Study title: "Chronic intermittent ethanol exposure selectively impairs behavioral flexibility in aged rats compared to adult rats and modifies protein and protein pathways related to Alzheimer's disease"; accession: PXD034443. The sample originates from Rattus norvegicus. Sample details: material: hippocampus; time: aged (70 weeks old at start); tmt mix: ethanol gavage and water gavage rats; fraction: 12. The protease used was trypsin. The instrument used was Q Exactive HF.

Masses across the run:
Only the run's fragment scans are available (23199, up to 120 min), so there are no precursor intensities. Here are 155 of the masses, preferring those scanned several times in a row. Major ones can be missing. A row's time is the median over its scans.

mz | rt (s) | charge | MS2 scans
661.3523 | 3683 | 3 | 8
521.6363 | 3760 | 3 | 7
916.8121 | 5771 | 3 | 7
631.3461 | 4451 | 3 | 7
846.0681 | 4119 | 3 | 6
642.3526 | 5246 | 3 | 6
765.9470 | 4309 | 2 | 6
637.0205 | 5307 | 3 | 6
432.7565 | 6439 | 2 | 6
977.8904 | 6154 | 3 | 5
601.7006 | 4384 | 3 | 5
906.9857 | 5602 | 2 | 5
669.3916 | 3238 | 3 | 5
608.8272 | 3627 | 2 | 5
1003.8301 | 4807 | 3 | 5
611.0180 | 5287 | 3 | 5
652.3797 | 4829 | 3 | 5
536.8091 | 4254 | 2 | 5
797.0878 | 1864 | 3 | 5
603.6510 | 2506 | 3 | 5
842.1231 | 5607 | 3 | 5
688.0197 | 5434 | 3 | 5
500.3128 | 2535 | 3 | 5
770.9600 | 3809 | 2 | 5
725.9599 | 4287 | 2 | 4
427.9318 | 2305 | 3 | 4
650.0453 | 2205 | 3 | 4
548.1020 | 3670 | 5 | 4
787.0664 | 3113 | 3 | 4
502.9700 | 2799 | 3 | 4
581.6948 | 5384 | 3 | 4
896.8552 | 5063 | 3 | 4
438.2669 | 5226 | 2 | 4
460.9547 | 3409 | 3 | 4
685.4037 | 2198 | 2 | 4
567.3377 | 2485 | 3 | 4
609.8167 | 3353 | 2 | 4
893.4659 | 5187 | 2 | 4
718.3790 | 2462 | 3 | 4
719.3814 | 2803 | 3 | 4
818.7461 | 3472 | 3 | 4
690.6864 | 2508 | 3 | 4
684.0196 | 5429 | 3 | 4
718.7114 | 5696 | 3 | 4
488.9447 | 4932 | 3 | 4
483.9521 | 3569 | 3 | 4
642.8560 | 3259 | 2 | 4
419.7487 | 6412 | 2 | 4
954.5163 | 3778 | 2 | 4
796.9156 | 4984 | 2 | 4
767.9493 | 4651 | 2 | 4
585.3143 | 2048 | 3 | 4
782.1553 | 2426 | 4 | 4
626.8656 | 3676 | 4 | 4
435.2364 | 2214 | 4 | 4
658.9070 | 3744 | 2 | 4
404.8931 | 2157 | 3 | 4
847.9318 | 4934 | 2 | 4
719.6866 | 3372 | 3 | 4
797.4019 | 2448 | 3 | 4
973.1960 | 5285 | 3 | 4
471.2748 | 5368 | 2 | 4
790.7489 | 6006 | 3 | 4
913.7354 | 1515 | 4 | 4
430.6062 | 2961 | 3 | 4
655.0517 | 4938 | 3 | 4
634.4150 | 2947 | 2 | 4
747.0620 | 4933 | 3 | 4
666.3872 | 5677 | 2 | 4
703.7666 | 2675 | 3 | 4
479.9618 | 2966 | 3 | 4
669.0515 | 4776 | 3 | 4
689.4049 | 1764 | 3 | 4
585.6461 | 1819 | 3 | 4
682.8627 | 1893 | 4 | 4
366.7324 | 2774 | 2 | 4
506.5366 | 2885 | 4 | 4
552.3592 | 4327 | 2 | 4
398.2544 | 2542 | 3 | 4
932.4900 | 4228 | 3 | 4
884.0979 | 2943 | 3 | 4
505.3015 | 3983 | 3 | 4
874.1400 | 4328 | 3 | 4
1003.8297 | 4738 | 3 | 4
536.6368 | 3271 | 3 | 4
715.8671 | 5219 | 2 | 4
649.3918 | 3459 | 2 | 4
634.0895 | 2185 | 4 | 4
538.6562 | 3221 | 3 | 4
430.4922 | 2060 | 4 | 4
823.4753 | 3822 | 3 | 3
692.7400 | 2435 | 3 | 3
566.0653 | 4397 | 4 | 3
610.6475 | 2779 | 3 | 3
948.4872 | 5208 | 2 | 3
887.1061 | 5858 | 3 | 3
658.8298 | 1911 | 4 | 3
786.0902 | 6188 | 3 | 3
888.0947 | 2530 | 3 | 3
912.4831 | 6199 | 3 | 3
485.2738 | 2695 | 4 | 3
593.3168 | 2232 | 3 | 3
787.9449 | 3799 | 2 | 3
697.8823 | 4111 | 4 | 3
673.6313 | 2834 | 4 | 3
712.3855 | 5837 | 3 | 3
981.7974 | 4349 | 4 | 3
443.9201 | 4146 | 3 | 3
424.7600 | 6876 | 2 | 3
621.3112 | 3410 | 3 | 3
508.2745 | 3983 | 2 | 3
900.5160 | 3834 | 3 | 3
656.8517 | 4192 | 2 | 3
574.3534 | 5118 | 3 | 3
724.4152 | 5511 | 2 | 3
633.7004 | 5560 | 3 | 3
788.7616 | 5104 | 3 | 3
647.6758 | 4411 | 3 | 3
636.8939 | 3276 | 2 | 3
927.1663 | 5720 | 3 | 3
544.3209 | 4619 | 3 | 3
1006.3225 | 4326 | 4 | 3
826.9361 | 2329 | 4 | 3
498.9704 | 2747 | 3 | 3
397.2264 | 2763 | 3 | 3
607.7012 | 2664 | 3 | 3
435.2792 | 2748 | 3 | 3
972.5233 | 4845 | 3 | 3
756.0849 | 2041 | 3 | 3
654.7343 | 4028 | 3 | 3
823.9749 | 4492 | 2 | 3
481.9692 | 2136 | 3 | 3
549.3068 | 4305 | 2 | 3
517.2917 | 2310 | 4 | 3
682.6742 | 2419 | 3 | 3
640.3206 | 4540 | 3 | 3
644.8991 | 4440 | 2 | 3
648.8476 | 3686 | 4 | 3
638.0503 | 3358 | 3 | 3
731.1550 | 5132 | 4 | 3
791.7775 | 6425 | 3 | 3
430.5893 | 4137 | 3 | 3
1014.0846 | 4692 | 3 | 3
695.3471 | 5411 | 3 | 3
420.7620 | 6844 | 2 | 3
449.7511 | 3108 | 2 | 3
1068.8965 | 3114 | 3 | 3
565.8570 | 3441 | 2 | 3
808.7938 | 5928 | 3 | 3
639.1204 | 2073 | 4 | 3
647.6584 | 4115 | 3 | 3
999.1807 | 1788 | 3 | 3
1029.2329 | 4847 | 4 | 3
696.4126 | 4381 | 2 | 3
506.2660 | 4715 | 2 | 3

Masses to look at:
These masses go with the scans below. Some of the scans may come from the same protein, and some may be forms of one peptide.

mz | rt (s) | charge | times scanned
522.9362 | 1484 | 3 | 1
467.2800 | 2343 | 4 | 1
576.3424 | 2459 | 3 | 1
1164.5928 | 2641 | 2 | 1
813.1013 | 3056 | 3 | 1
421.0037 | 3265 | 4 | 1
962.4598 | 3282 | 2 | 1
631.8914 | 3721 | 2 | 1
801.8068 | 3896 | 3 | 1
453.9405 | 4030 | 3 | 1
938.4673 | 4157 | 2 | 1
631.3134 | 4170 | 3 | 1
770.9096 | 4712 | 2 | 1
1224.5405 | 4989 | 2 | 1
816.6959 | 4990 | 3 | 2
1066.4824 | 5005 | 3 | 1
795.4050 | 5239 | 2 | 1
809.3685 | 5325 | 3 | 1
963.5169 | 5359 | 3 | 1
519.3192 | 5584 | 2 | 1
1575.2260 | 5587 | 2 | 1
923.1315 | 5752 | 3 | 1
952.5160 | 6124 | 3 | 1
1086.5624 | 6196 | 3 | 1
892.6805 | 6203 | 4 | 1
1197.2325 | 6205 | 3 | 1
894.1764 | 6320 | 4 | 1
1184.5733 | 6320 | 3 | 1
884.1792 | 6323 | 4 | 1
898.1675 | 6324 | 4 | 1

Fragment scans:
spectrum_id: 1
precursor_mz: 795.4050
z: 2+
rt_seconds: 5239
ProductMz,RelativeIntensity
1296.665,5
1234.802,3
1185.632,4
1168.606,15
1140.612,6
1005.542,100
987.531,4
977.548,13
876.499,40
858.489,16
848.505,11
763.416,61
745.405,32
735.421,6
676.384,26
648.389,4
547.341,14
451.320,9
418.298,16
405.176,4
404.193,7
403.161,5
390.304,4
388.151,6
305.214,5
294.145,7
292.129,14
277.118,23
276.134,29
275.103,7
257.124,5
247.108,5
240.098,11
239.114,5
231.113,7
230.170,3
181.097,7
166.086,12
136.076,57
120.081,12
Shortlist:
1. [+304.2071]-LEESLEYQQF (prob. 99%)
Annotation:
1005.542	b6
763.416	b4
136.076	imm Y
876.499	b5
745.405	b4-H2O
276.134	y2-H2O
676.384	b3
277.118	y2-NH3
858.489	b5-H2O
418.298	b1
1168.606	b7
547.341	b2
292.129	YQ internal
977.548	a6
120.081	imm F
166.086	y1
848.505	a5
404.193	y3-H2O
294.145	y2
1140.612	a7
735.421	a4
305.214	tag ion
1296.665	b8
257.124	QQ internal
390.304	a1
648.389	a3
405.176	y3-NH3
987.531	b6-H2O

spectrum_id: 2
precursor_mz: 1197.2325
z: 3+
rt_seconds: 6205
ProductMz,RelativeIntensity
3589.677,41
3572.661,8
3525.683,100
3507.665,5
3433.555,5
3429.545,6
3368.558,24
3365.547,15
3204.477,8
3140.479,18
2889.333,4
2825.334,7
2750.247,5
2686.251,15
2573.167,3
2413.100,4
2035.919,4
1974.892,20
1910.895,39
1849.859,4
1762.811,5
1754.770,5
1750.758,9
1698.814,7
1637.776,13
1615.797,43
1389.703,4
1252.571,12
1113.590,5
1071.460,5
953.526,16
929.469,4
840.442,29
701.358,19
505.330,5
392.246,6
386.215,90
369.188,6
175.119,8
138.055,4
Shortlist:
1. [+304.2071]-SLGYDLPM[+15.9949]VEEGEPDPEFEAILDTVDPNR and a sodium ion in place of a proton (+21.982 Da), position not fixed by the fragments (prob. 40%)
Annotation:
386.215	y3
1615.797	y14
3589.677	precursor
1910.895	b15-CH4SO
840.442	b5
1974.892	b15
701.358	y6
3140.479	b26-CH4SO
953.526	b6
2686.251	y24-CH4SO
175.119	y1
3204.477	b26
2825.334	b23-CH4SO
1698.814	b13-CH4SO
369.188	y3-NH3
392.246	b1
1113.590	y10
2750.247	y24
1762.811	b13
505.330	b2
1389.703	y12
929.469	y8
2413.100	b19-CH4SO
2889.333	b23
2573.167	y23-CH4SO

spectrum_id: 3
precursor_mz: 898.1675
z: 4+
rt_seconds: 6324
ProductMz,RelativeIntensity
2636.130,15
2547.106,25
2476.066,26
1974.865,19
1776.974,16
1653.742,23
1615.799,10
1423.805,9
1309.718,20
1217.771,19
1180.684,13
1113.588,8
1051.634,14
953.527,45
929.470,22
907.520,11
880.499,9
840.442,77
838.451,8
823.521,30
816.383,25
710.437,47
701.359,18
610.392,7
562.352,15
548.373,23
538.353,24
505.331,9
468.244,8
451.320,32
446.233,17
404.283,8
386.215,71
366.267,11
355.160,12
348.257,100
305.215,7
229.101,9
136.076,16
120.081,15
Shortlist:
1. [+304.2071]-SLGYDLPMVEEGEPDPEFEAILDTVDPNR with a calcium ion in place of two protons (+37.947 Da) (unlocalised) (prob. 40%)
Annotation:
840.442	b5
386.215	y3
953.527	b6
816.383	y7
929.470	y8
1974.865	b15
701.359	y6
136.076	imm Y
120.081	imm F
562.352	b3
1615.799	y14
505.331	b2
1113.588	y10
305.215	tag ion

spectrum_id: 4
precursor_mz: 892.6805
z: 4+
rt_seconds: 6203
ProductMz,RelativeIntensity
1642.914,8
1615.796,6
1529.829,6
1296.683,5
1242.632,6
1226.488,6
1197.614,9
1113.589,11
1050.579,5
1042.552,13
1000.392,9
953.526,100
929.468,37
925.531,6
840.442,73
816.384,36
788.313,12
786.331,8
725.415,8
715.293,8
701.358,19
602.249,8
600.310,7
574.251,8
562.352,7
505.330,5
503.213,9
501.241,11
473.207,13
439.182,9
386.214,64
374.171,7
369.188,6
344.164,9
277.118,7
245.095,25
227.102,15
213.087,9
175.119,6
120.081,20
Shortlist:
1. [+304.2071]-SLGYDLPM[+15.9949]VEEGEPDPEFEAILDTVDPNR (prob. 99%)
Annotation:
953.526	b6
840.442	b5
386.214	y3
929.468	y8
816.384	y7
245.095	PM[+15.9949] internal
120.081	imm F
701.358	y6
227.102	EP internal
1042.552	y9
473.207	DLPM[+15.9949] internal
1113.589	y10
501.241	y4
344.164	PM[+15.9949]V internal
439.182	EPDP internal
503.213	PEFE internal
213.087	PD internal
1197.614	b8
574.251	PEFEA internal
715.293	PDPEFE internal
725.415	b4
602.249	PM[+15.9949]VEE internal
374.171	PEF internal
600.310	y5
562.352	b3
277.118	EF internal
1242.632	y11
925.531	a6
175.119	y1
369.188	y3-NH3
1615.796	y14
1296.683	b9
1050.579	b7
505.330	b2

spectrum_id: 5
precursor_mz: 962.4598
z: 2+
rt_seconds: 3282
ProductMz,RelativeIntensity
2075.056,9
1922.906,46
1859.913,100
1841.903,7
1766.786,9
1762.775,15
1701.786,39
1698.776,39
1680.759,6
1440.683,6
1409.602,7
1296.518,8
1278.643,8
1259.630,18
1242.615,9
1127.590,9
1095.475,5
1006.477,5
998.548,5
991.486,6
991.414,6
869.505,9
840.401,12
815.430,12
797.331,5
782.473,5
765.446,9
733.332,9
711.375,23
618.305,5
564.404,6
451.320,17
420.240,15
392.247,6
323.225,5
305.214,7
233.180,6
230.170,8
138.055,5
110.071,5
Shortlist:
1. [+304.2071]-DM[+15.9949]DDEESW[+31.9898]IK[+304.2071] (prob. 90%)
Annotation:
451.320	y1
420.240	b1
869.505	y4
733.332	b4-CH4SO
1242.615	y7
1127.590	y6
765.446	y3-NH3
1296.518	b8-CH4SO
305.214	tag ion
1409.602	b9-CH4SO
1440.683	y9-CH4SO
392.247	a1
991.414	b6-CH4SO
564.404	y2
998.548	y5
618.305	b3-CH4SO
782.473	y3
797.331	b4

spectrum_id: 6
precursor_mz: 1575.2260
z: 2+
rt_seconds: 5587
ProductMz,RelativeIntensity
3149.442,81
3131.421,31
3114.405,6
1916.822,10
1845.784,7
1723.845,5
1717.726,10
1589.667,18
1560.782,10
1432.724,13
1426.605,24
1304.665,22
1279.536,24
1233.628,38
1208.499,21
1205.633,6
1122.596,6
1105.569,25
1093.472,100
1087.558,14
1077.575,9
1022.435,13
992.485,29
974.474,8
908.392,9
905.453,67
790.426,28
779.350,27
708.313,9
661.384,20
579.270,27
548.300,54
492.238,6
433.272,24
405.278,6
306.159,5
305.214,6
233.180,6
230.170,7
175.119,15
Shortlist:
1. [+304.2071]-QDLEDSLQAQQYFADANEAESWMR (prob. 99%)
Annotation:
1093.472	y9
3149.442	precursor
905.453	b5
548.300	b2
1233.628	b8
992.485	b6
790.426	b4
579.270	y4
779.350	y6
1105.569	b7
433.272	b1
1426.605	y12
1279.536	y11
1304.665	b9
1208.499	y10
661.384	b3
1589.667	y13
175.119	y1
1087.558	b7-H2O
1432.724	b10
1022.435	y8
1916.822	y16
1717.726	y14
1560.782	b11
908.392	y7
708.313	y5
1077.575	a7
974.474	b6-H2O
1845.784	y15
492.238	y3
1205.633	a8
305.214	tag ion
405.278	a1
1723.845	b12
306.159	y2

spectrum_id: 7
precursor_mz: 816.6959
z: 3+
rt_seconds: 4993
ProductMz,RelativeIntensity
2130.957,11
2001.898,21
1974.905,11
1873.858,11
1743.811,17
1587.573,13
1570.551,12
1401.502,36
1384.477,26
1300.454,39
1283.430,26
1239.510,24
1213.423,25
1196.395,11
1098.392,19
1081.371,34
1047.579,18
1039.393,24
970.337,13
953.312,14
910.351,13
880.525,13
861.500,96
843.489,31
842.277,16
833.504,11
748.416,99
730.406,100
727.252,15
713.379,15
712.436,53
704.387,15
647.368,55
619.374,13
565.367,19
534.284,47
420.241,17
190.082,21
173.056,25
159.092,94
Shortlist:
1. [+304.2071]-DNLTLWTSDQQDEEAGEGN with a sodium ion in place of a proton (+21.982 Da); the site is not settled (prob. 90%)
Annotation:
730.406	b4-H2O
748.416	b4
861.500	b5
159.092	imm W
647.368	b3
534.284	b2
1300.454	y12
1401.502	y13
1081.371	y10-NH3
843.489	b5-H2O
1283.430	y12-NH3
1384.477	y13-NH3
1213.423	y11
173.056	y2-NH3
2001.898	b14
190.082	y2
1098.392	y10
1047.579	b6
420.241	b1
842.277	y8
727.252	y7
953.312	y9-NH3
1587.573	y14
619.374	a3
970.337	y9
1570.551	y14-NH3
833.504	a5
1196.395	y11-NH3

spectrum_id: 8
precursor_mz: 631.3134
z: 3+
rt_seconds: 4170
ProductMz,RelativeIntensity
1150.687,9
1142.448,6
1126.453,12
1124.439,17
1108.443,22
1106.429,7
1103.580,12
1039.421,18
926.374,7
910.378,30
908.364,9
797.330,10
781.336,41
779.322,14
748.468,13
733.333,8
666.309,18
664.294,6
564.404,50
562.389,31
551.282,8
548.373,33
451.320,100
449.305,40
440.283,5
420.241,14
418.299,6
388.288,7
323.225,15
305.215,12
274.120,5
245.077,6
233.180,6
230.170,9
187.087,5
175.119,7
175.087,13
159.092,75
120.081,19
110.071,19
Relative to scan 5, this peptide measures about 31.99 Da lighter. Recurring here: scan 5's b1, y1 and y2.
Shortlist:
1. [+304.2071]-DMDDEESW[+15.9949]IK[+304.2071] (prob. 95%)
Annotation:
451.320	y1
159.092	imm W
564.404	y2
781.336	b4
910.378	b5
1108.443	b7-H2O
666.309	b3
1039.421	b6
420.241	b1
748.468	y3-H2O
305.215	tag ion
1126.453	b7
551.282	b2
245.077	DE internal

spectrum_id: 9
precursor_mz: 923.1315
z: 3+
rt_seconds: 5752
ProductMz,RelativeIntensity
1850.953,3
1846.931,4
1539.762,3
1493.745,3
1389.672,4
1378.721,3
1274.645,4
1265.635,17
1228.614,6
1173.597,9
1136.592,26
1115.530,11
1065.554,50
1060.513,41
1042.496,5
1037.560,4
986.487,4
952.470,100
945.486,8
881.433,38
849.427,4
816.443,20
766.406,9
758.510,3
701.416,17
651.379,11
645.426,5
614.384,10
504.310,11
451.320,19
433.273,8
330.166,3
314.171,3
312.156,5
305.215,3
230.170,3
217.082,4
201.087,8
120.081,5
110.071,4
Shortlist:
1. [+304.2071]-QAFDDAIAELDTLN[+0.9840]EDSYK[+304.2071] (prob. 99%)
Annotation:
952.470	b6
1065.554	b7
1060.513	y6
881.433	b5
1136.592	b8
816.443	y4
451.320	y1
1265.635	b9
701.416	y3
651.379	b3
504.310	b2
614.384	y2
1173.597	y7
766.406	b4
433.273	b1
201.087	AE internal
945.486	y5
120.081	imm F
1042.496	y6-H2O
312.156	LDT-H2O internal
1037.560	a7
1389.672	y9
1274.645	y8
217.082	DT internal
305.215	tag ion
314.171	IAE internal
330.166	LDT internal
1493.745	b11
1378.721	b10

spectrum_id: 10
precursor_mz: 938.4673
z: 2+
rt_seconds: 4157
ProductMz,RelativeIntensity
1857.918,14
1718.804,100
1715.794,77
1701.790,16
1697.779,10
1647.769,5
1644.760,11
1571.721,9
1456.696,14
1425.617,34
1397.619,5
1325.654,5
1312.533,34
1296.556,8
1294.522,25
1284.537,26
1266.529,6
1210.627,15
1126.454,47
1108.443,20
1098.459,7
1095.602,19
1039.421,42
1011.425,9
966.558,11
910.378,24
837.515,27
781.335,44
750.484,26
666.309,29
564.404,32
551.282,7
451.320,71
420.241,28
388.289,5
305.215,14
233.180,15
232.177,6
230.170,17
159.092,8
Relative to scan 8, the neutral mass is about 16.00 Da lighter. The peaks in common include scan 8's b2, b3, b4, b5, b6, b7, y1 and y2.
Shortlist:
1. [+304.2071]-DMDDEESWIK[+304.2071] (prob. 99%)
Annotation:
451.320	y1
1126.454	b7
781.335	b4
1039.421	b6
1312.533	b8
1425.617	b9
564.404	y2
666.309	b3
420.241	b1
837.515	y4
750.484	y3
1284.537	a8
1294.522	b8-H2O
910.378	b5
1108.443	b7-H2O
1095.602	y6
1210.627	y7
305.215	tag ion
1456.696	y9
966.558	y5
1011.425	a6
159.092	imm W
1098.459	a7
551.282	b2
1325.654	y8
1397.619	a9

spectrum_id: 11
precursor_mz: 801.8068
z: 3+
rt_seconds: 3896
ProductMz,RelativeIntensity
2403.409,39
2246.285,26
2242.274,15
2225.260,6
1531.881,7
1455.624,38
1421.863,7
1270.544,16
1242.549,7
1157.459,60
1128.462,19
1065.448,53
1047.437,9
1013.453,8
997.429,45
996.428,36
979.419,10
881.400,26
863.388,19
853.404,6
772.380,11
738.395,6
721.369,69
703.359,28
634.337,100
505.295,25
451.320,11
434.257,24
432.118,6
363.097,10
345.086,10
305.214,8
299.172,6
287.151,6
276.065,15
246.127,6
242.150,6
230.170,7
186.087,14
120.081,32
Shortlist:
1. [+304.2071]-LSELNQK[+304.2071]W[+31.9898]EALK[+304.2071] (prob. 30%)
2. [+304.2071]-EEASQTVSPMK[+304.2071]RK[+304.2071] (prob. 10%)
The fragments do not clearly separate these candidates.
Annotation (best match):
2403.409	precursor
451.320	y1
305.214	tag ion
1421.863	b7

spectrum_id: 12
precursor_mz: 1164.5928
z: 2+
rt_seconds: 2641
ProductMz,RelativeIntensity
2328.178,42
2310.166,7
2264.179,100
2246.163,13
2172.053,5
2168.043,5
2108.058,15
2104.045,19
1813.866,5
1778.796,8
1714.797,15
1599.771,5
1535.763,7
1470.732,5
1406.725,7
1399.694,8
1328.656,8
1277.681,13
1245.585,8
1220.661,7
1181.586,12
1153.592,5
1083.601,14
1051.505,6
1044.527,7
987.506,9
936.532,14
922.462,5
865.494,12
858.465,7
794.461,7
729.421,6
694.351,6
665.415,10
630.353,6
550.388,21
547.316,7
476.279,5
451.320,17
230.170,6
Shortlist:
1. [+304.2071]-GNAM[+15.9949]VEEGHFAAEDVK[+304.2071] (prob. 99%)
Annotation:
2328.178	precursor
550.388	y2
451.320	y1
1714.797	b14-CH4SO
936.532	y6
1083.601	y7
1277.681	y9
865.494	y5
1181.586	b9-CH4SO
665.415	y3
987.506	b7-CH4SO
1328.656	b10-CH4SO
1778.796	b14
1245.585	b9
1399.694	b11-CH4SO
794.461	y4
858.465	b6-CH4SO
547.316	b3
1220.661	y8
1535.763	y11
1406.725	y10
1044.527	b8-CH4SO
694.351	b4
630.353	b4-CH4SO
1051.505	b7
729.421	b5-CH4SO
1599.771	b13-CH4SO
922.462	b6
476.279	b2
1813.866	b15-CH4SO
1470.732	b12-CH4SO

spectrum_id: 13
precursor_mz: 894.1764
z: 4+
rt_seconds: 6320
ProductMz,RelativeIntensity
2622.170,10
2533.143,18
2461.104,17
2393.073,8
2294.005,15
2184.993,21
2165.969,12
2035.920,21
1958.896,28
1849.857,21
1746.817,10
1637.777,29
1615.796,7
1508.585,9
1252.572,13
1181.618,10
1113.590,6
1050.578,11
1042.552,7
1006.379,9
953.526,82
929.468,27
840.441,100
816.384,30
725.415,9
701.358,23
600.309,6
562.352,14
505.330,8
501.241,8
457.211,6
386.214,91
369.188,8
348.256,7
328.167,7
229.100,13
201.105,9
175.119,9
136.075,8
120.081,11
Relative to scan 4, the neutral mass is about 5.98 Da heavier. The peaks in common include that scan's y4, y5, y6, y7, y8, y9, y10 and y14.
Shortlist:
1. [+304.2071]-SLGYDLPMVEEGEPDPEFEAILDTVDPNR, carrying a sodium ion in place of a proton (+21.982 Da) at an undetermined site (prob. 90%)
Annotation:
840.441	b5
386.214	y3
953.526	b6
816.384	y7
1958.896	b15
929.468	y8
701.358	y6
2184.993	b17
1849.857	y16
2035.920	y18
2461.104	b19
2294.005	y20
562.352	b3
229.100	PM internal
1050.578	b7
120.081	imm F
1181.618	b8
201.105	PM-CO internal
725.415	b4
175.119	y1
2393.073	y21
505.330	b2
501.241	y4
136.075	imm Y
369.188	y3-NH3
1042.552	y9
328.167	PMV internal
1615.796	y14
1113.590	y10
600.309	y5
457.211	DLPM internal

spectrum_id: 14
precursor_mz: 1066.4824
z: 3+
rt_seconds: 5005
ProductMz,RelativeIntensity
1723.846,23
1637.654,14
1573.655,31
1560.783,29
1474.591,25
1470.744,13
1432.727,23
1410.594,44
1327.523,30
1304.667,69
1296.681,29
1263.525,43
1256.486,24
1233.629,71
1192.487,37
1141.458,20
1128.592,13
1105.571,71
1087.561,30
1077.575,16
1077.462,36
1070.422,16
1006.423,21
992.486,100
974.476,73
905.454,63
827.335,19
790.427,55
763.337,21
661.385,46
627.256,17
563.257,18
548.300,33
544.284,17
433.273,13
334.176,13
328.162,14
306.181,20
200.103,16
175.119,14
Compared with scan 6, the neutral mass is about 47.99 Da heavier. Shared peaks include that scan's b6, b7, b8, b9, b10, b11, b12 and y1. Moved by the same mass: scan 6's y4 to 627.256, y6 to 827.335, y8 to 1070.422, y9 to 1141.458, y10 to 1256.486.
Shortlist:
1. [+304.2071]-QDLEDSLQAQQYFADANEAESW[+31.9898]M[+15.9949]R (prob. 90%)
Annotation:
992.486	b6
974.476	b6-H2O
1105.571	b7
1233.629	b8
1304.667	b9
905.454	b5
790.427	b4
661.385	b3
1410.594	y12-CH4SO
1263.525	y11-CH4SO
1192.487	y10-CH4SO
1077.462	y9-CH4SO
548.300	b2
1573.655	y13-CH4SO
1327.523	y11
1087.561	b7-H2O
1560.783	b11
1474.591	y12
1256.486	y10
1432.727	b10
1723.846	b12
1006.423	y8-CH4SO
763.337	y6-CH4SO
1141.458	y9
827.335	y6
563.257	y4-CH4SO
627.256	y4
1070.422	y8
200.103	QA internal
1077.575	a7
328.162	QAQ internal
1637.654	y13
175.119	y1
433.273	b1

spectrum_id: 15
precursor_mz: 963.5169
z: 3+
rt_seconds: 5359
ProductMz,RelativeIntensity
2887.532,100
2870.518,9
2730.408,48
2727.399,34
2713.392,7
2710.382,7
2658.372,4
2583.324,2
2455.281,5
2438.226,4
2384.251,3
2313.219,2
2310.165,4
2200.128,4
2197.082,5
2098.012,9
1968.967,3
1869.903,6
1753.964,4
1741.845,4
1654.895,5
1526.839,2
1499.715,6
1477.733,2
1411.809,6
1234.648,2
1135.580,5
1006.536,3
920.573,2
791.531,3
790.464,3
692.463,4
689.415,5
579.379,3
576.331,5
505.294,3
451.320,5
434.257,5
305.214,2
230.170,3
Shortlist:
1. [+304.2071]-EAALTSEEVGADLEQVEVLQK[+304.2071] and a sodium ion in place of a proton (+21.982 Da), position not fixed by the fragments (prob. 90%)
Annotation:
2098.012	b17
1869.903	b15
1499.715	b12
2197.082	b18
434.257	b1
689.415	b4
1654.895	y12
576.331	b3
1135.580	b8
2455.281	y20
451.320	y1
2438.226	b20
1753.964	y13
1741.845	b14
692.463	y3
2310.165	b19
2200.128	y17
579.379	y2
790.464	b5
1968.967	b16
505.294	b2
1006.536	b7
791.531	y4
2384.251	y19
1526.839	y10
1234.648	b9
2313.219	y18
920.573	y5
305.214	tag ion

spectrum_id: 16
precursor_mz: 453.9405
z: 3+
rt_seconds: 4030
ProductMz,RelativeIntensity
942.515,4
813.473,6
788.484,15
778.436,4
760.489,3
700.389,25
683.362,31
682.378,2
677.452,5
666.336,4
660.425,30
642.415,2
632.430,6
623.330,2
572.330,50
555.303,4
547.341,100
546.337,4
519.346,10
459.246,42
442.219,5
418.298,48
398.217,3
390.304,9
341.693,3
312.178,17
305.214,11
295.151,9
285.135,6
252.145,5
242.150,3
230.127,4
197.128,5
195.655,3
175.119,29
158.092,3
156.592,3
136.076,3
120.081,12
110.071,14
Shortlist:
1. [+304.2071]-LELQLFHR (prob. 99%)
Annotation:
547.341	b2
572.330	y4
418.298	b1
459.246	y3
683.362	y5-NH3
660.425	b3
175.119	y1
700.389	y5
312.178	y2
788.484	b4
110.071	imm H
120.081	imm F
305.214	tag ion
519.346	a2
390.304	a1
295.151	y2-NH3
813.473	y6
285.135	FH internal
632.430	a3
442.219	y3-NH3
230.127	y3(2+)
555.303	y4-NH3
942.515	y7
156.592	y2(2+)
242.150	LQ internal
158.092	y1-NH3
398.217	LFH internal
760.489	a4
642.415	b3-H2O

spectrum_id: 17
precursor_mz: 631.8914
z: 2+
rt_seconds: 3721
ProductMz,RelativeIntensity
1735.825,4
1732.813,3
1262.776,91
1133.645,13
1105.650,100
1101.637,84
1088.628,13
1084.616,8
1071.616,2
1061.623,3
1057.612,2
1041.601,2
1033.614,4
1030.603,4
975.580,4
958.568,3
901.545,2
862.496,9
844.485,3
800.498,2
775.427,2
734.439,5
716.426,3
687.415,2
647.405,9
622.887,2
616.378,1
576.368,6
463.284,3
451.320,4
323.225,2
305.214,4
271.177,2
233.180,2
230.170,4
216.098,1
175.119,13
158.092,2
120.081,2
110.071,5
Shortlist:
1. [+304.2071]-GTLASQLLR (prob. 99%)
Annotation:
1262.776	precursor
175.119	y1
647.405	b4
862.496	b6
576.368	b3
734.439	b5
975.580	b7
305.214	tag ion
716.426	b5-H2O
463.284	b2
844.485	b6-H2O
901.545	y8
271.177	y2-NH3
687.415	y6
800.498	y7
158.092	y1-NH3
622.887	precursor-H2O(2+)
616.378	y5

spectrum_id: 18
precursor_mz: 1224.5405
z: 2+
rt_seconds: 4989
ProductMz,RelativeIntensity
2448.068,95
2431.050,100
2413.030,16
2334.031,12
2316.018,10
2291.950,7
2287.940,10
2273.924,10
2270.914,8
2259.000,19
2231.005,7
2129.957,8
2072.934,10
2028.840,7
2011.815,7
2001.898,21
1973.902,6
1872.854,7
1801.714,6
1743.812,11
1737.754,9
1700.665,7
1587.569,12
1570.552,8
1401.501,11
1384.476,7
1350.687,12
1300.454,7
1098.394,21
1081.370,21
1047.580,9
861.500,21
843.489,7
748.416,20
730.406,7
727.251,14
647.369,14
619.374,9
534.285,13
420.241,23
The same neutral mass as scan 7, at another charge and at about the same time. A modification may sit on another residue here, which would move the fragments between the two sites. The peaks in common include scan 7's b5, b6, b14, y7, y10, y12, y13 and y14.
Shortlist:
1. [+304.2071]-DNLTLWTSDQQDEEAGEGN + a sodium ion in place of a proton (+21.982 Da) (site open) (prob. 90%)
Annotation:
2448.068	precursor
420.241	b1
1081.370	y10-NH3
861.500	b5
2001.898	b14
1098.394	y10
748.416	b4
2259.000	b17
647.369	b3
727.251	y7
534.285	b2
1587.569	y14
1350.687	b9
1401.501	y13
2316.018	b18
2072.934	b15
619.374	a3
1047.580	b6
2129.957	b16
1570.552	y14-NH3
1300.454	y12
843.489	b5-H2O
2011.815	y18-NH3
1872.854	b13
1384.476	y13-NH3
1700.665	y15
2231.005	a17
2028.840	y18
730.406	b4-H2O
1801.714	y16
1973.902	a14

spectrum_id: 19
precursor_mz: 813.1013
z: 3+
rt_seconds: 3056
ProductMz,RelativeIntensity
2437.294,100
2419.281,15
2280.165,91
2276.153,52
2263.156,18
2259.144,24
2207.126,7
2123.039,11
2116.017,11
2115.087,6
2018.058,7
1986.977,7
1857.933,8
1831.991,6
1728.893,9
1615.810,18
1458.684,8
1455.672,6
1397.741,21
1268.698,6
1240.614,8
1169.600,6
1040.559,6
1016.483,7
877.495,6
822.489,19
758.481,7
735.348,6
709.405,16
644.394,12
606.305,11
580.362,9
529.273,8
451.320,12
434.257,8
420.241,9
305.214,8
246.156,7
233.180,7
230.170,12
Shortlist:
1. [+304.2071]-DADETK[+304.2071]EW[+31.9898]IEEK[+304.2071] (prob. 90%)
Annotation:
2437.294	precursor
1397.741	b7
822.489	y4
1615.810	b8
709.405	y3
451.320	y1
606.305	b3
420.241	b1
580.362	y2
1728.893	b9
305.214	tag ion
1857.933	b10
2018.058	y11
1986.977	b11
1040.559	y5
1268.698	b6
1169.600	y6
1831.991	y9
735.348	b4

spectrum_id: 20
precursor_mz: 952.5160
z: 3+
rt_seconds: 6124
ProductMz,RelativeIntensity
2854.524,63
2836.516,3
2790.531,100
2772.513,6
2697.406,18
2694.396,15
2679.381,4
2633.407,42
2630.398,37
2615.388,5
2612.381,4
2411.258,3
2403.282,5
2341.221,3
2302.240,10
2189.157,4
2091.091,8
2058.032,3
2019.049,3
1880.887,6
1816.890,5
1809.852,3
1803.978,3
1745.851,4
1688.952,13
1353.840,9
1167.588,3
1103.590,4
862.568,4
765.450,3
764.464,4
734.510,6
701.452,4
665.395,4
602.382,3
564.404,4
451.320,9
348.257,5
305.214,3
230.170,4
Shortlist:
1. [+304.2071]-M[+15.9949]TLVASEDYGDTLAAIQGLLK[+304.2071] + a sodium ion in place of a proton (+21.982 Da) (site open) (prob. 40%)
Annotation:
1688.952	y13
451.320	y1
2091.091	y17
734.510	y4
1880.887	b15
1816.890	b15-CH4SO
564.404	y2
1103.590	b8-CH4SO
862.568	y5
701.452	b4-CH4SO
1745.851	b14-CH4SO
765.450	b4
1809.852	b14
602.382	b3-CH4SO
2341.221	b20-CH4SO
305.214	tag ion
1803.978	y14
1167.588	b8
2058.032	b17-CH4SO

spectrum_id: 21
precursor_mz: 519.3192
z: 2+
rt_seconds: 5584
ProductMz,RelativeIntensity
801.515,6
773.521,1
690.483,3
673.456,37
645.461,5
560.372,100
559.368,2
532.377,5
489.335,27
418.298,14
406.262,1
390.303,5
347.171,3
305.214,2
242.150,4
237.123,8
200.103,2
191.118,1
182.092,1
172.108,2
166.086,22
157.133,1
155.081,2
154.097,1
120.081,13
Shortlist:
1. [+304.2071]-IAALQAF (prob. 99%)
Annotation:
560.372	b3
673.456	b4
489.335	b2
166.086	y1
418.298	b1
120.081	imm F
237.123	y2
801.515	b5
532.377	a3
645.461	a4
390.303	a1
242.150	LQ internal
347.171	y3-H2O
305.214	tag ion
172.108	QA-CO internal
200.103	QA internal
773.521	a5

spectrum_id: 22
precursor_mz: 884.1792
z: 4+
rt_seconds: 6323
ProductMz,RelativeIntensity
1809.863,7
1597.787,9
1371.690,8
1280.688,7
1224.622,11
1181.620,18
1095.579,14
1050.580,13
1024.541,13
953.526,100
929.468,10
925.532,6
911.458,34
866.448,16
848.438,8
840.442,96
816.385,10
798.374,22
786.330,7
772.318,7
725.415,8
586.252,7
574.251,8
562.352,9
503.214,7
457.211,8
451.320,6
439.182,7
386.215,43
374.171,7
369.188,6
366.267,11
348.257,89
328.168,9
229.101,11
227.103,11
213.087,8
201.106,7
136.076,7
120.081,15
Shortlist:
1. [+304.2071]-SLGYDLPMVEEGEPDPEFEAILDT[-18.0106]VDPNR (prob. 15%)
2. [+304.2071]-SLGYDLPMVEEGEPDPEFEAILDTVD[-18.0106]PNR (prob. 10%)
3. [+304.2071]-SLGYDLPMVEEGEPDPEFEAILD[-18.0106]TVDPNR (prob. 10%)
The site of the modification is ambiguous.
Annotation (best match):
953.526	b6
840.442	b5
386.215	y3
911.458	y8
798.374	y7
1181.620	b8
120.081	imm F
1095.579	y10
1024.541	y9
1050.580	b7
229.101	PM internal
1224.622	y11
227.103	EP internal
562.352	b3
1597.787	y14
328.168	PMV internal
457.211	DLPM internal
213.087	PD internal
574.251	PEFEA internal
725.415	b4
1371.690	y12
503.214	PEFE internal
374.171	PEF internal
136.076	imm Y
201.106	PM-CO internal
1809.863	y16
439.182	EPDP internal
1280.688	b9
586.252	PMVEE internal
369.188	y3-NH3
925.532	a6

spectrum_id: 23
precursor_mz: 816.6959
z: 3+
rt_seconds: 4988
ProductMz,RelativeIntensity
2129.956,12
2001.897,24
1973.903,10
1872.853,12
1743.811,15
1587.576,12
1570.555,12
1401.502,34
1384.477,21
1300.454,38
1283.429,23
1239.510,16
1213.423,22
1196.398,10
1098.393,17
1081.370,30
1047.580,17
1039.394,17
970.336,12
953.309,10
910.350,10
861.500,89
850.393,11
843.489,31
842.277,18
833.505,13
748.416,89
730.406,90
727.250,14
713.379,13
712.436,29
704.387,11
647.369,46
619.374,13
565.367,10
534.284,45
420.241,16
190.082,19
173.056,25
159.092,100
Same precursor as scan 7 and at about the same time. A modification may sit on another residue here, which would move the fragments between the two sites. Recurring here: scan 7's y2, y8, y9, y10, y11, y12, y13 and y14.
Shortlist:
1. [+304.2071]-DNLTLWTSDQQDEEAGEGN and a sodium ion in place of a proton (+21.982 Da), position not fixed by the fragments (prob. 90%)
Annotation:
159.092	imm W
730.406	b4-H2O
861.500	b5
748.416	b4
647.369	b3
534.284	b2
1300.454	y12
1401.502	y13
843.489	b5-H2O
1081.370	y10-NH3
173.056	y2-NH3
2001.897	b14
1283.429	y12-NH3
1213.423	y11
1384.477	y13-NH3
190.082	y2
842.277	y8
1098.393	y10
1047.580	b6
420.241	b1
1743.811	b12
833.505	a5
619.374	a3
1872.853	b13
1587.576	y14
970.336	y9
1570.555	y14-NH3
2129.956	b16
953.309	y9-NH3
1973.903	a14
1196.398	y11-NH3

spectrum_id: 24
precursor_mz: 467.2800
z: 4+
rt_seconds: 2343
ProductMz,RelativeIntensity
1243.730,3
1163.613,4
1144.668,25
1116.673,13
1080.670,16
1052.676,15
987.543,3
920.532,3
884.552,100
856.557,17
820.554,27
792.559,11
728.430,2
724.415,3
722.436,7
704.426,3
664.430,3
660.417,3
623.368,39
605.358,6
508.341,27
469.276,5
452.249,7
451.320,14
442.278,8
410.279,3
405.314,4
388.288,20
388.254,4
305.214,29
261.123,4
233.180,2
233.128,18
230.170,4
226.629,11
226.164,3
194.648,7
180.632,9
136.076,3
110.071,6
Shortlist:
1. [+304.2071]-M[+15.9949]K[+304.2071]PYVDGK[+304.2071] (prob. 99%)
Annotation:
884.552	b2
623.368	y3
305.214	tag ion
820.554	b2-CH4SO
508.341	y2
1144.668	b4
233.128	PY-CO internal
856.557	a2
1080.670	b4-CH4SO
451.320	y1
1116.673	a4
722.436	y4
452.249	b1
605.358	y3-H2O
261.123	PY internal
226.164	y1(2+)
1243.730	b5
136.076	imm Y
704.426	y4-H2O

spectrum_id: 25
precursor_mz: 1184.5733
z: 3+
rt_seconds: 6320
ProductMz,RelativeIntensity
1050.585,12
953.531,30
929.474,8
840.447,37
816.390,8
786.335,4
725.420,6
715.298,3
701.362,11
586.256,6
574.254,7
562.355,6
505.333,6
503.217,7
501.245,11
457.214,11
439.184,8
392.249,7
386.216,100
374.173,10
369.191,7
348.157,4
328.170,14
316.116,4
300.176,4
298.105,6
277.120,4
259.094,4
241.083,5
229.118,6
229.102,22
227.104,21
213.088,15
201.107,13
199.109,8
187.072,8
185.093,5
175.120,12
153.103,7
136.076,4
Compared with scan 4, the neutral mass is about 15.99 Da lighter. Shared peaks include that scan's b6, b7, y1, y3, y4, y6, y7 and y8.
Shortlist:
1. [+304.2071]-SLGYDLPMVEEGEPDPEFEAILDTVDPNR (prob. 90%)
Annotation:
386.216	y3
840.447	b5
953.531	b6
229.102	PM internal
227.104	EP internal
213.088	PD internal
328.170	PMV internal
201.107	PM-CO internal
175.120	y1
1050.585	b7
501.245	y4
457.214	DLPM internal
701.362	y6
374.173	PEF internal
187.072	EG internal
816.390	y7
199.109	EP-CO internal
929.474	y8
439.184	EPDP internal
392.249	b1
369.191	y3-NH3
574.254	PEFEA internal
503.217	PEFE internal
229.118	DL internal
562.355	b3
586.256	PMVEE internal
505.333	b2
725.420	b4
298.105	EEG-H2O internal
241.083	EE-H2O internal
185.093	PD-CO internal
316.116	EEG internal
348.157	FEA internal
277.120	EF internal
259.094	EE internal
136.076	imm Y
715.298	PDPEFE internal

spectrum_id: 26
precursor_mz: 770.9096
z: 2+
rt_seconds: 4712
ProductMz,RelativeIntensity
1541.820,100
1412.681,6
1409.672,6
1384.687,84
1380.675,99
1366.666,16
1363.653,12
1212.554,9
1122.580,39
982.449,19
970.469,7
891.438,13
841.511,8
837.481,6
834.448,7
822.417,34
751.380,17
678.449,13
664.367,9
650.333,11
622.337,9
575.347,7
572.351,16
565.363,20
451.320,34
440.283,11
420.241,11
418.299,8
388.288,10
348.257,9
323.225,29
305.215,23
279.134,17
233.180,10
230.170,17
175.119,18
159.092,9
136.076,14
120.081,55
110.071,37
Shortlist:
1. [+304.2071]-DLMSW[+31.9898]INGIR (prob. 35%)
Annotation:
305.215	tag ion
175.119	y1
572.351	y5
420.241	b1
664.367	b3
159.092	imm W

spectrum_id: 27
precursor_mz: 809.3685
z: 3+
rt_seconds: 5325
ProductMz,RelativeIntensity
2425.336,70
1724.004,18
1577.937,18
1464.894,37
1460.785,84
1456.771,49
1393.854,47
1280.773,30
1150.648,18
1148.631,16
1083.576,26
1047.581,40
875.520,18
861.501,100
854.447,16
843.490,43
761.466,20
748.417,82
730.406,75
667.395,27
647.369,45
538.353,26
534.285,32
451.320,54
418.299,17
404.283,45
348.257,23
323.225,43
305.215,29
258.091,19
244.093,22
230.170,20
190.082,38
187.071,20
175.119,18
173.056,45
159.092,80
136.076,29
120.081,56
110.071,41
Against scan 7, the neutral mass is about 21.98 Da lighter. The peaks in common include that scan's b2, b3, b4, b5, b6 and y2.
Shortlist:
1. [+304.2071]-DNLTLWTSDQQDEEAGEGN (prob. 90%)
Annotation:
861.501	b5
748.417	b4
159.092	imm W
730.406	b4-H2O
647.369	b3
173.056	y2-NH3
843.490	b5-H2O
1047.581	b6
190.082	y2
534.285	b2
305.215	tag ion
244.093	GEG internal
1148.631	b7

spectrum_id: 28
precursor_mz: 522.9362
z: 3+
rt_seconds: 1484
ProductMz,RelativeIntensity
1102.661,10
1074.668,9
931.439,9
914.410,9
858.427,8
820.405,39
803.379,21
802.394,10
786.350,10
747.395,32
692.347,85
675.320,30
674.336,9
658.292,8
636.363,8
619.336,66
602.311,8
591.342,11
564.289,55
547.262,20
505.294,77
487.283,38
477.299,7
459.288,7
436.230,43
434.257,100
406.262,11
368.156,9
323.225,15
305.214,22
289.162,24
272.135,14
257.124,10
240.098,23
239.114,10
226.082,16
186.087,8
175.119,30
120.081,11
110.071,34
Shortlist:
1. [+304.2071]-EANQQQQFNR (prob. 99%)
Annotation:
434.257	b1
692.347	y5
505.294	b2
619.336	b3
564.289	y4
436.230	y3
820.405	y6
487.283	b2-H2O
747.395	b4
675.320	y5-NH3
175.119	y1
289.162	y2
305.214	tag ion
803.379	y6-NH3
547.262	y4-NH3
272.135	y2-NH3
406.262	a1
120.081	imm F
591.342	a3
257.124	QQ internal
931.439	y7-NH3
186.087	AN internal
602.311	b3-NH3
858.427	b5-NH3
477.299	a2

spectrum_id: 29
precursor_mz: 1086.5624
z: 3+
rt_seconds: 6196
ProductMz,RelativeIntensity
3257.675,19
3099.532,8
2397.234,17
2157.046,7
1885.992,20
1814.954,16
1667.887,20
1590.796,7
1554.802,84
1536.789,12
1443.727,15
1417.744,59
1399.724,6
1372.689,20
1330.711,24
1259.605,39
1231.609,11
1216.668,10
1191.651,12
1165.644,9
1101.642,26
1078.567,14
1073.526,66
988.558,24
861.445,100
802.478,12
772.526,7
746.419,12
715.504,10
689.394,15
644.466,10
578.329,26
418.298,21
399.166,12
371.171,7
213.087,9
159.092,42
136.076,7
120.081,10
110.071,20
Shortlist:
1. [+304.2071]-LC[+57.0215]PADPDWIAFIHSNDIWISNLVTR (prob. 99%)
Annotation:
861.445	b5
1554.802	y13
1073.526	b7
1417.744	y12
159.092	imm W
1259.605	b8
1101.642	y9
578.329	b2
988.558	y8
1330.711	y11
418.298	b1
1667.887	y14
110.071	imm H
1885.992	y16
1372.689	b9
3257.675	precursor
2397.234	y20
1814.954	y15
1443.727	b10
689.394	y6
746.419	b4
802.478	y7
1536.789	y13-H2O
399.166	PDW internal
1231.609	a8
120.081	imm F
1216.668	y10
213.087	DP internal
2157.046	b16
1590.796	b11
1399.724	y12-H2O

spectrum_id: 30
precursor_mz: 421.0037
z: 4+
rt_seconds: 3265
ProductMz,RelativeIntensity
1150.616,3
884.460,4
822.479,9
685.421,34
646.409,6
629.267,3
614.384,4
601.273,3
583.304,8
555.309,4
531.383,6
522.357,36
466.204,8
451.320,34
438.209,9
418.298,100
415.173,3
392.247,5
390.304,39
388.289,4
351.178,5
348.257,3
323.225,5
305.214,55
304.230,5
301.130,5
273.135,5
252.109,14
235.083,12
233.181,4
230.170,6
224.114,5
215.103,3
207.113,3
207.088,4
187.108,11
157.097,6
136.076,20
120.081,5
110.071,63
Shortlist:
1. [+304.2071]-LIDVNHYAK[+304.2071] (prob. 99%)
Annotation:
418.298	b1
110.071	imm H
305.214	tag ion
390.304	a1
522.357	y2
685.421	y3
451.320	y1
136.076	imm Y
252.109	NH internal
187.108	DV-CO internal
822.479	y4
466.204	DVNH internal
531.383	b2
646.409	b3
273.135	HY-CO internal
301.130	HY internal
224.114	NH-CO internal
351.178	VNH internal
215.103	DV internal
415.173	NHY internal
1150.616	y7

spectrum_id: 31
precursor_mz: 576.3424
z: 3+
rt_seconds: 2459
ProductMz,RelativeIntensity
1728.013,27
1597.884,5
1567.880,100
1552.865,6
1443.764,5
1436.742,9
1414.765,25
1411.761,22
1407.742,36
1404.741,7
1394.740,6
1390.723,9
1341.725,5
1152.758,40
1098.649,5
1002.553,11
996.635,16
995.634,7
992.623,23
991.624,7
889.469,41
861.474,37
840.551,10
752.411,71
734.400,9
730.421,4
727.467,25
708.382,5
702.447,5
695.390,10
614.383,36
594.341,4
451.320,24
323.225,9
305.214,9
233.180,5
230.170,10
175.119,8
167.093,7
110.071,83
Shortlist:
1. [+304.2071]-MK[+304.2071]ETLQNVR (prob. 90%)
Annotation:
840.551	a2
305.214	tag ion
175.119	y1
1098.649	b4
730.421	y6

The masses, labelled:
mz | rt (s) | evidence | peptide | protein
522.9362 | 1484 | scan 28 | [+304.2071]-EANQQQQFNR | Sptan1
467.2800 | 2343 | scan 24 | [+304.2071]-M[+15.9949]K[+304.2071]PYVDGK[+304.2071] | Sptan1
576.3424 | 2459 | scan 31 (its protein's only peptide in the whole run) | [+304.2071]-MK[+304.2071]ETLQNVR | Spart (rests on one peptide)
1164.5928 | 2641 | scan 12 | [+304.2071]-GNAM[+15.9949]VEEGHFAAEDVK[+304.2071] | Sptan1
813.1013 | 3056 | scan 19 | [+304.2071]-DADETK[+304.2071]EW[+31.9898]IEEK[+304.2071] | Sptan1
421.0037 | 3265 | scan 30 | [+304.2071]-LIDVNHYAK[+304.2071] | Sptan1
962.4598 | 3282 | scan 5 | [+304.2071]-DM[+15.9949]DDEESW[+31.9898]IK[+304.2071] | Sptan1
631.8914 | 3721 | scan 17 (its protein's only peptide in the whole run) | [+304.2071]-GTLASQLLR | Fam98c (rests on one peptide)
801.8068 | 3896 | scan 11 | [+304.2071]-LSELNQK[+304.2071]W[+31.9898]EALK[+304.2071] (only a guess) | Sptan1, if the peptide is right
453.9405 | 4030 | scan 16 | [+304.2071]-LELQLFHR | Sptan1
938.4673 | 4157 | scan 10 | [+304.2071]-DMDDEESWIK[+304.2071] | Sptan1
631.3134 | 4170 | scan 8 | [+304.2071]-DMDDEESW[+15.9949]IK[+304.2071] | Sptan1
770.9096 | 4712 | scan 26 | [+304.2071]-DLMSW[+31.9898]INGIR (only a guess) | Sptan1, if the peptide is right
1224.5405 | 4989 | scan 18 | [+304.2071]-DNLTLWTSDQQDEEAGEGN plus a sodium ion in place of a proton (+21.982 Da), site not determined | Ywhah
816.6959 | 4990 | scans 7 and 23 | [+304.2071]-DNLTLWTSDQQDEEAGEGN plus a sodium ion in place of a proton (+21.982 Da), site not determined | Ywhah
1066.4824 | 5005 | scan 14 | [+304.2071]-QDLEDSLQAQQYFADANEAESW[+31.9898]M[+15.9949]R | Sptan1
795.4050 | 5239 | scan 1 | [+304.2071]-LEESLEYQQF | Sptan1
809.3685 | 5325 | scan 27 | [+304.2071]-DNLTLWTSDQQDEEAGEGN | Ywhah
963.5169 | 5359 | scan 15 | [+304.2071]-EAALTSEEVGADLEQVEVLQK[+304.2071], carrying a sodium ion in place of a proton (+21.982 Da) at an undetermined site | Sptan1
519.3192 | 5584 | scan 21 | [+304.2071]-IAALQAF | Sptan1
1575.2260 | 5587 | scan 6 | [+304.2071]-QDLEDSLQAQQYFADANEAESWMR | Sptan1
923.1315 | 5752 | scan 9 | [+304.2071]-QAFDDAIAELDTLN[+0.9840]EDSYK[+304.2071] | Ywhah
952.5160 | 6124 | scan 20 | [+304.2071]-M[+15.9949]TLVASEDYGDTLAAIQGLLK[+304.2071] with a sodium ion in place of a proton (+21.982 Da); the site is not settled (only a guess) | Sptan1, if the peptide is right
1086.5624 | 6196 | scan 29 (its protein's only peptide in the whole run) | [+304.2071]-LC[+57.0215]PADPDWIAFIHSNDIWISNLVTR | Dpp8 (rests on one peptide)
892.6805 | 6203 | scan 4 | [+304.2071]-SLGYDLPM[+15.9949]VEEGEPDPEFEAILDTVDPNR | Sptan1
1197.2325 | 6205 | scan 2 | [+304.2071]-SLGYDLPM[+15.9949]VEEGEPDPEFEAILDTVDPNR and a sodium ion in place of a proton (+21.982 Da), position not fixed by the fragments (only a guess) | Sptan1, if the peptide is right
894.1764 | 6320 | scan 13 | [+304.2071]-SLGYDLPMVEEGEPDPEFEAILDTVDPNR with a sodium ion in place of a proton (+21.982 Da) (unlocalised) | Sptan1
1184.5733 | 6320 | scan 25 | [+304.2071]-SLGYDLPMVEEGEPDPEFEAILDTVDPNR | Sptan1
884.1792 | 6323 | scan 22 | [+304.2071]-SLGYDLPMVEEGEPDPEFEAILDT[-18.0106]VDPNR (only a guess) | Sptan1, if the peptide is right
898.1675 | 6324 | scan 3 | [+304.2071]-SLGYDLPMVEEGEPDPEFEAILDTVDPNR + a calcium ion in place of two protons (+37.947 Da) (site open) (only a guess) | Sptan1, if the peptide is right

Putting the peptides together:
- Scans 1, 4, 5, 6, 8, 10, 12, 13, 14, 15, 16, 19, 21, 24, 25, 28 and 30: 12 peptides of Spectrin alpha chain, non-erythrocytic 1 (Sptan1, P16086). These scans cover residues 638-646, 676-685, 847-862, 884-907, 1111-1131, 1241-1252, 1445-1452, 1501-1507, 1772-1781, 1866-1875, 2354-2382 and 2445-2452 of its 2472 residues. Scans 2, 3, 11, 20, 22 and 26 may belong here too.
- Scans 7, 9, 18, 23 and 27: 2 peptides of 14-3-3 protein eta (Ywhah, P68511). These scans cover residues 199-217 and 228-246 of its 246 residues.